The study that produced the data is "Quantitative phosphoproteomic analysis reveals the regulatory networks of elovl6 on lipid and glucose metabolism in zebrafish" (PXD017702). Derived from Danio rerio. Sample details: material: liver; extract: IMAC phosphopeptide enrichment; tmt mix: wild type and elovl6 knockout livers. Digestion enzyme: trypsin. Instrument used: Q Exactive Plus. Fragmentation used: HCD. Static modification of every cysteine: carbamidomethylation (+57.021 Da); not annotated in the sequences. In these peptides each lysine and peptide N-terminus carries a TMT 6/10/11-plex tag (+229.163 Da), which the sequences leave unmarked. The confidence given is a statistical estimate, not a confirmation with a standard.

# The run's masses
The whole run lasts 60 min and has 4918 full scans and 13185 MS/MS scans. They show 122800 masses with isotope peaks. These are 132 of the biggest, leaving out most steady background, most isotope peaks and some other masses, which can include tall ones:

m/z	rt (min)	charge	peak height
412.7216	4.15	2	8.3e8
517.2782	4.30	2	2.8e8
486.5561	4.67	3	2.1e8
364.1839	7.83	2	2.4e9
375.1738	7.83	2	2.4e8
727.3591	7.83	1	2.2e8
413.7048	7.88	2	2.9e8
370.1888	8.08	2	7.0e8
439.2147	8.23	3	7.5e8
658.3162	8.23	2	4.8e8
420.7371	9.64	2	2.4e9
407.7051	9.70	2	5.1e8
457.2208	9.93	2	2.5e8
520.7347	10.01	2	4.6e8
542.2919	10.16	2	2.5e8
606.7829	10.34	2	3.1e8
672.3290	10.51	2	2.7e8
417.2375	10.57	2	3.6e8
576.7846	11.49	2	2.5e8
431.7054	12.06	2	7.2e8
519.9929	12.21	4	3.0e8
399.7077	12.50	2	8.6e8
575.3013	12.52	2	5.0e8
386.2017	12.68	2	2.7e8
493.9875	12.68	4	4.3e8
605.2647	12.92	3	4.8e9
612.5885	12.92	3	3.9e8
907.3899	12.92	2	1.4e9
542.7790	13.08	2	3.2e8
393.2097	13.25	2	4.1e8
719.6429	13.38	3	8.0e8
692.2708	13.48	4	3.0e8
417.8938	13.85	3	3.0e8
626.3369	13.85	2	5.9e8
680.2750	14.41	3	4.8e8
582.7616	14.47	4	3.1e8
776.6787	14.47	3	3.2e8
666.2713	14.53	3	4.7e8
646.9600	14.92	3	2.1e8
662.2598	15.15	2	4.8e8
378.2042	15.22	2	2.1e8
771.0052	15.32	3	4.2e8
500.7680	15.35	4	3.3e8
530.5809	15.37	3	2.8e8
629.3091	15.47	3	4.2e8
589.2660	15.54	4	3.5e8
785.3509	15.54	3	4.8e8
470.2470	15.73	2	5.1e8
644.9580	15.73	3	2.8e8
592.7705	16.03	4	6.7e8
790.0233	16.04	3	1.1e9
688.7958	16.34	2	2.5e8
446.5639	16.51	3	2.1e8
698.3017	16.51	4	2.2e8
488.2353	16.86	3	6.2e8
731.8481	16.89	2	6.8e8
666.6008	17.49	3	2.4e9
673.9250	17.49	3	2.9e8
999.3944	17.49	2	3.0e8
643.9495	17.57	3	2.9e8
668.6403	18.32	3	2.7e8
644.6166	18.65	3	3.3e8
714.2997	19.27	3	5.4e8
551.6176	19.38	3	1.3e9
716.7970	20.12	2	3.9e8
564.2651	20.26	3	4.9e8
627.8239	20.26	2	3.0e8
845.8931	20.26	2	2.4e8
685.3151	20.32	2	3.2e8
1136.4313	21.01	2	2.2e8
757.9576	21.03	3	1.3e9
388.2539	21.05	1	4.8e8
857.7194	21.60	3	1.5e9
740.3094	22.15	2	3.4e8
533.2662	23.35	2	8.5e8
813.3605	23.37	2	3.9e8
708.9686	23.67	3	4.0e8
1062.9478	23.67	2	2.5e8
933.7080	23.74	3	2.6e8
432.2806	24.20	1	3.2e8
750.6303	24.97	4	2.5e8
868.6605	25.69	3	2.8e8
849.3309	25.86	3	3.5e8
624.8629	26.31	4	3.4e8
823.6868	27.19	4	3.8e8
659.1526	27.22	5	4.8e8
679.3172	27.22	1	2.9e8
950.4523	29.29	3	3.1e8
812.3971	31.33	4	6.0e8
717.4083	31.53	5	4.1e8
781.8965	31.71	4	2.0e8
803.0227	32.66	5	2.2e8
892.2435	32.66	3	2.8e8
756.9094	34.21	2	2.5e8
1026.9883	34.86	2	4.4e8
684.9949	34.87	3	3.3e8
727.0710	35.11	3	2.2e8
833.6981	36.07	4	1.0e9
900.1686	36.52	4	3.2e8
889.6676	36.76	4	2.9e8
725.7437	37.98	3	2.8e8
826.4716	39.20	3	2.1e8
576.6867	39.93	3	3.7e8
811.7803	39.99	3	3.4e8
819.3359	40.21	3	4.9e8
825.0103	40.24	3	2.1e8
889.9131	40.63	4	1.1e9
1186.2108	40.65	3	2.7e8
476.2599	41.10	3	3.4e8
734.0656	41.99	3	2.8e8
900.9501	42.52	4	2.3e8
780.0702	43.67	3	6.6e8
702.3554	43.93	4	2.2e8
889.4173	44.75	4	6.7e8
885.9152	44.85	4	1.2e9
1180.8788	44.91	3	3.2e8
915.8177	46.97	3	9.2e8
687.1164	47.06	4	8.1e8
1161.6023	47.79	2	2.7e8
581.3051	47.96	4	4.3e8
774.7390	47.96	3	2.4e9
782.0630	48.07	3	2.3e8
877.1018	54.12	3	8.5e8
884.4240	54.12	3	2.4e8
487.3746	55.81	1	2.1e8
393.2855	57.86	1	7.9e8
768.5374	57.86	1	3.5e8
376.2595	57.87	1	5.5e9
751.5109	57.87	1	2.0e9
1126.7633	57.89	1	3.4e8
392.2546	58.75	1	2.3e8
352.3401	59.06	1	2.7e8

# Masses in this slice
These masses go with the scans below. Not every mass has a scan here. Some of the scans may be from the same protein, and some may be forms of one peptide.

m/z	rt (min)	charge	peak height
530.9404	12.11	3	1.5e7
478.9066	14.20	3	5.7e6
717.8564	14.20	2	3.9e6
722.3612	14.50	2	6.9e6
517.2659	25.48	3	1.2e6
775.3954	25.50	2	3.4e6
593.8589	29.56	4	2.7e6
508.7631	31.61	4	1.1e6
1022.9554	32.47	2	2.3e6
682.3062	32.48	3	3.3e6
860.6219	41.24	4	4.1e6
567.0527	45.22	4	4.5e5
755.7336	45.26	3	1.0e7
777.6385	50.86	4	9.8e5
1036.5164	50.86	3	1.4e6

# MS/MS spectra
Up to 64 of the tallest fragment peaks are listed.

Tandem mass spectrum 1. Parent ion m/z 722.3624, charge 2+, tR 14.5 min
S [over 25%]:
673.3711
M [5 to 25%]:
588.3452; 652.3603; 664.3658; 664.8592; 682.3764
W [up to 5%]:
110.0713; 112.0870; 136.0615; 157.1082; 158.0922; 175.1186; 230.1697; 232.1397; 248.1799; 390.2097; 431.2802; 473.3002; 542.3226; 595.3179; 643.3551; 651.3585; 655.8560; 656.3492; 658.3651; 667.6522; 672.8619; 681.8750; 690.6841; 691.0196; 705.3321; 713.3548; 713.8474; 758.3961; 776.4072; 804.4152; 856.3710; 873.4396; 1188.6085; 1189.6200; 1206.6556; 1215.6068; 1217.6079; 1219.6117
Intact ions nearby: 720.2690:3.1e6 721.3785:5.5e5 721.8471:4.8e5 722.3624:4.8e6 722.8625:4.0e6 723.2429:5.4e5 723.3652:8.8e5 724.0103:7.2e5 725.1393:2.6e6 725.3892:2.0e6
Leading candidate: SRS[Phospho]TDVVSAGR
Estimated probability: 0.95
Lower-ranked matches: none found
From: GTPase-activating protein and VPS9 domain-containing protein 1 (gapvd1, A0A8M3B237)
Assigned peaks: 112.0870: Imm-R-NH3, 157.1082: y1-H2O, 158.0922: y1-NH3, 175.1186: y1, 230.1697: tag ion, 232.1397: y2, 390.2097: y4, 473.3002: b2, 542.3226: b3-H3PO4, 588.3452: y6, 673.3711: prec-H3PO4++, 713.3548: prec-H2O++, 713.8474: prec-NH3++, 758.3961: b5-H3PO4, 804.4152: y8, 856.3710: b5, 873.4396: y9-H3PO4

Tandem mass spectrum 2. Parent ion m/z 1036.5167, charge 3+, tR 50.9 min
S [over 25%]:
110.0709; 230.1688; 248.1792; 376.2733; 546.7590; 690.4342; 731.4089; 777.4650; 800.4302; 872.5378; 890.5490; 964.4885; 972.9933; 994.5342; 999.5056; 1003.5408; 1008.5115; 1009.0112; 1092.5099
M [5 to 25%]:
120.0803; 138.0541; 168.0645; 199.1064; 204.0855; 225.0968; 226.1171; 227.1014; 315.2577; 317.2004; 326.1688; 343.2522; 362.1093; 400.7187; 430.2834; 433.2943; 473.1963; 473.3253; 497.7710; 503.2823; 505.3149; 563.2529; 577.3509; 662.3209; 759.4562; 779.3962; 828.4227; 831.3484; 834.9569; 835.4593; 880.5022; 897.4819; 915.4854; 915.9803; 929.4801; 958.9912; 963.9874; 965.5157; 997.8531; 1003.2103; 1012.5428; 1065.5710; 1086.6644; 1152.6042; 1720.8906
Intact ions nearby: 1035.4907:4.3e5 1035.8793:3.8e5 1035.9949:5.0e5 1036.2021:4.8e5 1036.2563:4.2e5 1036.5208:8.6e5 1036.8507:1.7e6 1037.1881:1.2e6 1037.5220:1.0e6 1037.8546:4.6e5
Leading candidate: SLFLSIPVENFEDHSAPPS[Phospho]PEEK
Estimated probability: 0.99
Lower-ranked matches: none found
From: mitogen-activated protein kinase kinase kinase (map3k5, E7F2L3)
Assigned peaks: 110.0709: Imm-H, 120.0803: Imm-F, 199.1064: int(PE-CO), 225.0968: int(HS), 227.1014: int(PE), 230.1688: tag ion, 317.2004: b1, 326.1688: int(PVE), 362.1093: int(PPS[Phospho]), 376.2733: y1, 400.7187: y5-H3PO4++, 430.2834: b2, 497.7710: y7-H3PO4++, 505.3149: y2, 546.7590: y7++, 577.3509: b3, 690.4342: b4, 731.4089: y4, 759.4562: b5-H2O, 777.4650: b5, 800.4302: y5-H3PO4, 872.5378: b6-H2O, 890.5490: b6, 897.4819: y6-H3PO4, 929.4801: b14++, 963.9874: b15-H2O++, 964.4885: b15-H2O++ M+1, 972.9933: b15++, 994.5342: y7-H3PO4, 999.5056: b16-H2O++, 1008.5115: b16++, 1009.0112: b16++ M+1, 1065.5710: y8-H3PO4, 1086.6644: b8, 1092.5099: y7, 1152.6042: y9-H3PO4, 1720.8906: b13

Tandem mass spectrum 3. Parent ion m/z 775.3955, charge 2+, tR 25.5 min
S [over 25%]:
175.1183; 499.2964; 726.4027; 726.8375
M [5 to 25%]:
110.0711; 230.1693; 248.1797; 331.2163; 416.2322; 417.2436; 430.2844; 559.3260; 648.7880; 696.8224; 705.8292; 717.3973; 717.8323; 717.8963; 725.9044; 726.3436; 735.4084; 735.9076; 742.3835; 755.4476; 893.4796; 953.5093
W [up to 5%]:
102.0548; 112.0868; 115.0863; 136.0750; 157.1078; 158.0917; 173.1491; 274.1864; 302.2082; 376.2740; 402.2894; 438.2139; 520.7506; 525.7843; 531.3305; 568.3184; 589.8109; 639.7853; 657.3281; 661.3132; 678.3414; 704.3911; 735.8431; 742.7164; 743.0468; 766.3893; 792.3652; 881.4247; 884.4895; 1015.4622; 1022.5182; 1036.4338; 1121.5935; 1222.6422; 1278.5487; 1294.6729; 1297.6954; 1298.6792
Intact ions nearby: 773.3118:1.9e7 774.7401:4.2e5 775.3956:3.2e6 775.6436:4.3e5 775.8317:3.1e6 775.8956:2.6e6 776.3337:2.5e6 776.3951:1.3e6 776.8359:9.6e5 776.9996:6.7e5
Leading candidate: TVEPVES[Phospho]PQVR
Estimated probability: 0.99
Lower-ranked matches: none found
From: PHD finger protein 21Ab (phf21ab, A0ACD6B814)
Assigned peaks: 102.0548: Imm-E, 112.0868: Imm-R-NH3, 157.1078: y1-H2O, 158.0917: y1-NH3, 175.1183: y1, 230.1693: tag ion, 274.1864: y2, 331.2163: b1, 402.2894: a2, 430.2844: b2, 499.2964: y4, 531.3305: a3, 559.3260: b3, 568.3184: y5-H3PO4, 726.4027: prec-H3PO4++, 755.4476: b5, 766.3893: prec-H2O++, 884.4895: b6, 893.4796: y8-H3PO4, 953.5093: b7-H3PO4, 1022.5182: y9-H3PO4, 1121.5935: y10-H3PO4

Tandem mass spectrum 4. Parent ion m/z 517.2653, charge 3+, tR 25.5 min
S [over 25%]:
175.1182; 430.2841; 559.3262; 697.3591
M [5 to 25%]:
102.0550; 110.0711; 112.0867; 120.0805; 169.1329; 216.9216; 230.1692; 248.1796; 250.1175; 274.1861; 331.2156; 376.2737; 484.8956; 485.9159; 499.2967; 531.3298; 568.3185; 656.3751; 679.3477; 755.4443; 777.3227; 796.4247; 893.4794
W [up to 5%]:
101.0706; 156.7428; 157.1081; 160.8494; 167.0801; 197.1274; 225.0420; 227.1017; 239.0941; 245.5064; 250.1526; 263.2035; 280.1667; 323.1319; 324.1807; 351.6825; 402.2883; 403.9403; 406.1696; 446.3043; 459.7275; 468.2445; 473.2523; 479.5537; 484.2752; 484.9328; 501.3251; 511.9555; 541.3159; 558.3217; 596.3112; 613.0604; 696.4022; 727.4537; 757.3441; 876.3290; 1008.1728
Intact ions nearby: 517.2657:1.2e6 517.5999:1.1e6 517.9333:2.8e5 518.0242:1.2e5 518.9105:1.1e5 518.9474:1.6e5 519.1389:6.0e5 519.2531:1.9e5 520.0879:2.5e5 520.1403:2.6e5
The same neutral mass as scan 3, at another charge and at about the same time. Recurring here: scan 3's b1, b2, b3, b5, y1, y2 and y4.
Leading candidate: TVEPVES[Phospho]PQVR
Estimated probability: 0.99
Lower-ranked matches: none found
From: PHD finger protein 21Ab (phf21ab, A0ACD6B814)
Assigned peaks: 101.0706: Imm-Q, 102.0550: Imm-E, 112.0867: Imm-R-NH3, 157.1081: y1-H2O, 169.1329: int(PV-CO), 175.1182: y1, 197.1274: int(PV), 227.1017: int(EP), 230.1692: tag ion, 250.1526: y4++, 274.1861: y2, 331.2156: b1, 402.2883: a2, 430.2841: b2, 499.2967: y4, 531.3298: a3, 541.3159: b3-H2O, 559.3262: b3, 568.3185: y5-H3PO4, 656.3751: b4, 697.3591: y6-H3PO4, 727.4537: a5, 755.4443: b5, 777.3227: y6-H2O, 796.4247: y7-H3PO4, 893.4794: y8-H3PO4

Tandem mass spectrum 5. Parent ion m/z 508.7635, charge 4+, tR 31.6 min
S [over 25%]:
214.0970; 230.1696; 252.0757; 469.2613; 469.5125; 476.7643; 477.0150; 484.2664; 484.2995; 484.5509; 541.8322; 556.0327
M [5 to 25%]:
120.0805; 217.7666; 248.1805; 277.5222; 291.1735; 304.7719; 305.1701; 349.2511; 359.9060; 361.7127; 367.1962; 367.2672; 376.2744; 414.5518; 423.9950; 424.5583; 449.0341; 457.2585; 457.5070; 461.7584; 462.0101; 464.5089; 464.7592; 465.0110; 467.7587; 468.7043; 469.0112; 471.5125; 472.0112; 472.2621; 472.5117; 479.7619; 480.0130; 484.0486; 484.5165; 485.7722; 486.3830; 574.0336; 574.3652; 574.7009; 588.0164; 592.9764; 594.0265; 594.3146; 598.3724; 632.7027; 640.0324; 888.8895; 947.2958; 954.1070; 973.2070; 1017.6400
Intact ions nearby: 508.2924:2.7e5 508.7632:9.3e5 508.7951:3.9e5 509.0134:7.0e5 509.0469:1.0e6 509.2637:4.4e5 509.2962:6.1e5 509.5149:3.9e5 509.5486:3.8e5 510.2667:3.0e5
Leading candidate: no peptide assigned

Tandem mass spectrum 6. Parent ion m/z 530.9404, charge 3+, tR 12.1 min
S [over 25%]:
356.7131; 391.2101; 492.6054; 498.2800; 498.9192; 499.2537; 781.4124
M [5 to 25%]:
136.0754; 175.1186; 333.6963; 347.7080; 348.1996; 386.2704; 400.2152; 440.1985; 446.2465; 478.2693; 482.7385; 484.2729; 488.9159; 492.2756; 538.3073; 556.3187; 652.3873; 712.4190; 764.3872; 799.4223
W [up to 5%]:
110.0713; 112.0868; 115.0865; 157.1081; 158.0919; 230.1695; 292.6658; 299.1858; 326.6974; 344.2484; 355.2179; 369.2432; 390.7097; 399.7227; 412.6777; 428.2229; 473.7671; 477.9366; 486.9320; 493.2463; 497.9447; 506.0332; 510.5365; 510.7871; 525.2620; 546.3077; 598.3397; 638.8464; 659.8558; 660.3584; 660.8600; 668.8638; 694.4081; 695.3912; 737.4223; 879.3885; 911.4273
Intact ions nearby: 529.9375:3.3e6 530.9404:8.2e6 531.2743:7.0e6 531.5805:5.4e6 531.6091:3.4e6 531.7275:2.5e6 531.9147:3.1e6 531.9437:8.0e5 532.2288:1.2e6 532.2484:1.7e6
Leading candidate: RPNS[Phospho]DPGLNRR
Estimated probability: 0.99
Lower-ranked matches: none found
From: GTPase-activating protein and VPS9 domain-containing protein 1 (gapvd1, A0A8M3B237)
Assigned peaks: 112.0868: Imm-R-NH3, 157.1081: y1-H2O, 158.0919: y1-NH3, 175.1186: y1, 230.1695: tag ion, 299.1858: b3++, 333.6963: b4-H3PO4++, 348.1996: y6-NH3++, 356.7131: y6++, 386.2704: b1, 391.2101: b5-H3PO4++, 440.1985: b5++, 498.2800: prec-H3PO4+++, 525.2620: prec-NH3+++, 538.3073: int(PGLNR), 598.3397: y5-NH3, 659.8558: b10-H3PO4++, 660.3584: b10-H3PO4++ M+1, 660.8600: b10-H3PO4++ M+2, 695.3912: y6-NH3, 712.4190: y6, 781.4124: b5-H3PO4, 879.3885: b5

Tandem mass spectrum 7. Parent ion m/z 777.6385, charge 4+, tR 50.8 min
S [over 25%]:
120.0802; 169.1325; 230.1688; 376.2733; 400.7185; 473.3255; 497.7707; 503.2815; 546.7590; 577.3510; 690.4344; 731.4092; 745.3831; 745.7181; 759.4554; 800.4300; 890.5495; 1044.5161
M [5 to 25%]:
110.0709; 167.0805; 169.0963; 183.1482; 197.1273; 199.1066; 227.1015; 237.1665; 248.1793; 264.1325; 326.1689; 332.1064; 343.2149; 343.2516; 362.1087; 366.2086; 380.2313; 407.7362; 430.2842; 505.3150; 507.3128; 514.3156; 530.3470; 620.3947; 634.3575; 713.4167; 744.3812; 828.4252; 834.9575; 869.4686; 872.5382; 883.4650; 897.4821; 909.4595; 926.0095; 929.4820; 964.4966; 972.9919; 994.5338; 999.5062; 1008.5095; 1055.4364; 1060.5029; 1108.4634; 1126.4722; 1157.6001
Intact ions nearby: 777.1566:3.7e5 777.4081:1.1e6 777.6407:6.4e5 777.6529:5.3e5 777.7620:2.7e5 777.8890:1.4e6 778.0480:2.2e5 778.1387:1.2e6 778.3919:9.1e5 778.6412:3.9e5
The same neutral mass as scan 2, in a different charge state and at about the same time. Recurring here: that scan's b6, b14++, b15++, b16++, y1, y2, y4 and y7++.
Leading candidate: SLFLSIPVENFEDHSAPPS[Phospho]PEEK
Estimated probability: 0.99
Lower-ranked matches: none found
From: mitogen-activated protein kinase kinase kinase (map3k5, E7F2L3)
Assigned peaks: 110.0709: Imm-H, 120.0802: Imm-F, 169.0963: int(AP), 169.1325: int(PV-CO), 197.1273: int(PV), 199.1066: int(PE-CO), 227.1015: int(PE), 230.1688: tag ion, 326.1689: int(PVE), 362.1087: int(PPS[Phospho]), 366.2086: y4++, 376.2733: y1, 400.7185: y5-H3PO4++, 430.2842: b2, 497.7707: y7-H3PO4++, 505.3150: y2, 546.7590: y7++, 577.3510: b3, 634.3575: y3, 690.4344: b4, 731.4092: y4, 759.4554: b5-H2O, 800.4300: y5-H3PO4, 872.5382: b6-H2O, 890.5495: b6, 897.4821: y6-H3PO4, 929.4820: b14++, 972.9919: b15++, 994.5338: y7-H3PO4, 999.5062: b16-H2O++, 1008.5095: b16++, 1060.5029: y17-H3PO4++

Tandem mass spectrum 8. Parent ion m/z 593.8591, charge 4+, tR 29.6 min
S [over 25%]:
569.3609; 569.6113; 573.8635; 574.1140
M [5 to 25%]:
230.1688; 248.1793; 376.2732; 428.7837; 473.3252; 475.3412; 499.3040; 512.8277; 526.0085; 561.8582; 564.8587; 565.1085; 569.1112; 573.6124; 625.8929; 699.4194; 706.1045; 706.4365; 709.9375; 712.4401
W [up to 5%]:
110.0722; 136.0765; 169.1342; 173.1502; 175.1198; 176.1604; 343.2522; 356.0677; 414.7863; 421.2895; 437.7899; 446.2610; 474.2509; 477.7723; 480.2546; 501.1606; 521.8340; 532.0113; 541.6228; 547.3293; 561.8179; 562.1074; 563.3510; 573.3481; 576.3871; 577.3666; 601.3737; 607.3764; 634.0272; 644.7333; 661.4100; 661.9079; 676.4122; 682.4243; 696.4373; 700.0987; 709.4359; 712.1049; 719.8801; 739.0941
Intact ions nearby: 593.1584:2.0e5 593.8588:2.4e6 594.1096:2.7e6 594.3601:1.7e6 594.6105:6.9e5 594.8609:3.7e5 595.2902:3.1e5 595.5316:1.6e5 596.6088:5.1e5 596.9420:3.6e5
Leading candidate: LS[Phospho]SKPAPPKPEPK
Estimated probability: 0.70
Lower-ranked matches: LSS[Phospho]KPAPPKPEPK (prob. 0.30)
From: High mobility group nucleosome-binding domain-containing protein 3 (hmgn3, E9QH74)
Assigned peaks (first sequence): 230.1688: tag ion, 343.2522: b1, 376.2732: y1, 428.7837: b4-H3PO4++, 473.3252: y2, 477.7723: b4++, 499.3040: b3-H3PO4, 512.8277: b6-H3PO4++, 561.8179: b6++, 569.3609: prec-H3PO4++++, 569.6113: prec-H3PO4++++ M+1, 577.3666: y6++, 625.8929: y7++, 634.0272: b11+++, 661.4100: y8++, 661.9079: y8++ M+1, 699.4194: y4, 709.9375: y9++

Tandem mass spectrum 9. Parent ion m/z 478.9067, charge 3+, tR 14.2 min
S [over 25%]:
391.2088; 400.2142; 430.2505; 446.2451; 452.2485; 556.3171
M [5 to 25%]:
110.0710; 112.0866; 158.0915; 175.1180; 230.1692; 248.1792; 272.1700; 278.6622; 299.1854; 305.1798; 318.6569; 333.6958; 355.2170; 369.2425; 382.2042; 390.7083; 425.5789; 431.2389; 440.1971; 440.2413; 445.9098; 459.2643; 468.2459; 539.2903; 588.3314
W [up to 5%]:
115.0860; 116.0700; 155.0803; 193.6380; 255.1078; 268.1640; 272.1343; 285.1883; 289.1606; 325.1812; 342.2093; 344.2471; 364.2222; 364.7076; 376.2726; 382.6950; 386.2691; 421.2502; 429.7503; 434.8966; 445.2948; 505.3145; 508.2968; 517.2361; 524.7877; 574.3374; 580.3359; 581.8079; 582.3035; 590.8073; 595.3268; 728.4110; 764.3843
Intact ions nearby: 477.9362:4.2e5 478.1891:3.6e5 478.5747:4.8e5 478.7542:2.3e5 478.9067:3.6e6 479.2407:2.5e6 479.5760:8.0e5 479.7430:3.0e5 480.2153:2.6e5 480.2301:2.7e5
Compared with scan 6, this peptide measures about 156.10 Da lighter. Recurring here: that scan's b1, b3++, b5++ and y1. Shifted by that mass, divided by the ion's charge: scan 6's y6 to 556.3171 (y5 here), y6++ to 278.6622 (y5++ here).
Leading candidate: RPNS[Phospho]DPGLNR
Estimated probability: 0.99
Lower-ranked matches: none found
From: GTPase-activating protein and VPS9 domain-containing protein 1 (gapvd1, A0A8M3B237)
Assigned peaks: 112.0866: Imm-R-NH3, 155.0803: int(PG), 158.0915: y1-NH3, 175.1180: y1, 193.6380: b1++, 230.1692: tag ion, 268.1640: int(PGL), 272.1343: y2-NH3, 278.6622: y5++, 289.1606: y2, 299.1854: b3++, 333.6958: b4-H3PO4++, 382.2042: int(PGLN), 386.2691: b1, 391.2088: b5-H3PO4++, 440.1971: b5++, 446.2451: prec-H3PO4+++, 459.2643: y4, 468.2459: b7-H3PO4++, 517.2361: b7++, 524.7877: b8-H3PO4++, 539.2903: y5-NH3, 556.3171: y5, 580.3359: b3-NH3, 581.8079: b9-H3PO4++

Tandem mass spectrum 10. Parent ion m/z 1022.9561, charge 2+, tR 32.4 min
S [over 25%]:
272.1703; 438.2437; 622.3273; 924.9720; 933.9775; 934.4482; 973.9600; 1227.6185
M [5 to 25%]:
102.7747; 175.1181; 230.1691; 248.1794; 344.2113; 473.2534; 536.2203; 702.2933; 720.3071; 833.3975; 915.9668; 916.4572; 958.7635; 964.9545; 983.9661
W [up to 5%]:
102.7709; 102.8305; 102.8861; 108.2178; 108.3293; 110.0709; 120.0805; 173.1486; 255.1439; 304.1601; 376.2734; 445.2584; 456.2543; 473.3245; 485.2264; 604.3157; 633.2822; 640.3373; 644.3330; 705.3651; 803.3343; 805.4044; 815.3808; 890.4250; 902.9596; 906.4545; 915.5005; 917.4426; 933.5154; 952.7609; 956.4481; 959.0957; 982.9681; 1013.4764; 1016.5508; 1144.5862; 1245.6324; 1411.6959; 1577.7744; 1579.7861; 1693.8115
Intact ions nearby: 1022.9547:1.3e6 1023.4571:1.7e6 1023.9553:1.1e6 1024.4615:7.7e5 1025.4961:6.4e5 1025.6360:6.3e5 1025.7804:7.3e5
Leading candidate: NECSITPLTPS[Phospho]PS[Phospho]PR
Estimated probability: 0.95
Lower-ranked matches: NECSITPLT[Phospho]PSPS[Phospho]PR (prob. 0.05)
From: HSPA12B (hspa12b, Q0R4G9)
Assigned peaks (first sequence): 175.1181: y1, 230.1691: tag ion, 255.1439: y2-NH3, 272.1703: y2, 344.2113: b1, 438.2437: y4-H3PO4, 445.2584: a2, 473.2534: b2, 536.2203: y4, 633.2822: b3, 702.2933: y6-H3PO4, 803.3343: y7-H3PO4, 805.4044: a5, 815.3808: b5-H2O, 833.3975: b5, 906.4545: a6, 934.4482: b6, 973.9600: prec-H3PO4++, 1144.5862: b8, 1227.6185: b9-H2O, 1245.6324: b9, 1411.6959: b11-H3PO4

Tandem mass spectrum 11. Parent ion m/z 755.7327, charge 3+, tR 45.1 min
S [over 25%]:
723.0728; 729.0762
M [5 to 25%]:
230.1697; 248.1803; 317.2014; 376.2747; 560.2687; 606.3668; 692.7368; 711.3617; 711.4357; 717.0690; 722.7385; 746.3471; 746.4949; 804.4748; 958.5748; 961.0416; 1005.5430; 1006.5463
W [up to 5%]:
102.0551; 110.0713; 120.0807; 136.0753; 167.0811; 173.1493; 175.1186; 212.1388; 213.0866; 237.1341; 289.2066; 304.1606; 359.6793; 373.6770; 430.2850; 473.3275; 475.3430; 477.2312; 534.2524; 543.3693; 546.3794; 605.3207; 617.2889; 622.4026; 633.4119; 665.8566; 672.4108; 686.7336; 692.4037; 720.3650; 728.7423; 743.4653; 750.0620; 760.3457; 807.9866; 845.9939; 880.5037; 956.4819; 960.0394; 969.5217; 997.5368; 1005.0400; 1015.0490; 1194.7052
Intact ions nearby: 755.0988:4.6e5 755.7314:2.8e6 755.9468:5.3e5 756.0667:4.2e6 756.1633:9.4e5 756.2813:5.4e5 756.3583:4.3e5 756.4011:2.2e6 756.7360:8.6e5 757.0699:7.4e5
Leading candidate: SCT[Phospho]WPLPRPDISAVK
Estimated probability: 0.99
Lower-ranked matches: none found
From: Forkhead box O4 (foxo4, F1R3E6)
Assigned peaks: 213.0866: int(PD), 230.1697: tag ion, 289.2066: a1, 317.2014: b1, 376.2747: y1, 475.3430: y2, 477.2312: b2, 546.3794: y3, 560.2687: b3-H3PO4, 605.3207: b8-H3PO4++, 606.3668: y9++, 633.4119: y4, 711.3617: b10-H3PO4++, 711.4357: y11++, 723.0728: prec-H3PO4+++, 746.3471: b4-H3PO4, 746.4949: y5, 750.0620: prec-NH3+++, 760.3457: b10++, 804.4748: y12++, 845.9939: y13-H3PO4++, 956.4819: b6-H3PO4, 958.5748: y7, 1194.7052: y9-NH3

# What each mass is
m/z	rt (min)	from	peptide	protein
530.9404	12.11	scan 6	RPNS[Phospho]DPGLNRR	gapvd1
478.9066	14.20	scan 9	RPNS[Phospho]DPGLNR	gapvd1
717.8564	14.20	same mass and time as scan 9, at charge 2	RPNS[Phospho]DPGLNR	gapvd1
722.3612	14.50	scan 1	SRS[Phospho]TDVVSAGR	gapvd1
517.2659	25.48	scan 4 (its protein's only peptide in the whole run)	TVEPVES[Phospho]PQVR	phf21ab (rests on one peptide)
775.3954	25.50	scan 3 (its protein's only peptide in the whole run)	TVEPVES[Phospho]PQVR	phf21ab (rests on one peptide)
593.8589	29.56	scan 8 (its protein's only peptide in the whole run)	LS[Phospho]SKPAPPKPEPK (site uncertain)	hmgn3 (rests on one peptide)
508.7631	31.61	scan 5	not assigned	-
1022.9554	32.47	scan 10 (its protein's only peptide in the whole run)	NECSITPLTPS[Phospho]PS[Phospho]PR (site uncertain)	hspa12b (rests on one peptide)
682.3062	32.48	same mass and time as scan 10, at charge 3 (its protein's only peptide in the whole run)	NECSITPLTPS[Phospho]PS[Phospho]PR (site uncertain)	hspa12b (rests on one peptide)
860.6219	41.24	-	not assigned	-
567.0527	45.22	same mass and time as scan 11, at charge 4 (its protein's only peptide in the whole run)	SCT[Phospho]WPLPRPDISAVK	foxo4 (rests on one peptide)
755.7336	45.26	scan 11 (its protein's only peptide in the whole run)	SCT[Phospho]WPLPRPDISAVK	foxo4 (rests on one peptide)
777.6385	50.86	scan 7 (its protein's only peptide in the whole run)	SLFLSIPVENFEDHSAPPS[Phospho]PEEK	map3k5 (rests on one peptide)
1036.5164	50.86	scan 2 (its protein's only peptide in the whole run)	SLFLSIPVENFEDHSAPPS[Phospho]PEEK	map3k5 (rests on one peptide)

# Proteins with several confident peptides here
- Scans 1, 6 and 9: 3 peptides of GTPase-activating protein and VPS9 domain-containing protein 1 (gapvd1, A0A8M3B237). These scans cover residues 922-943 of its 1484 residues.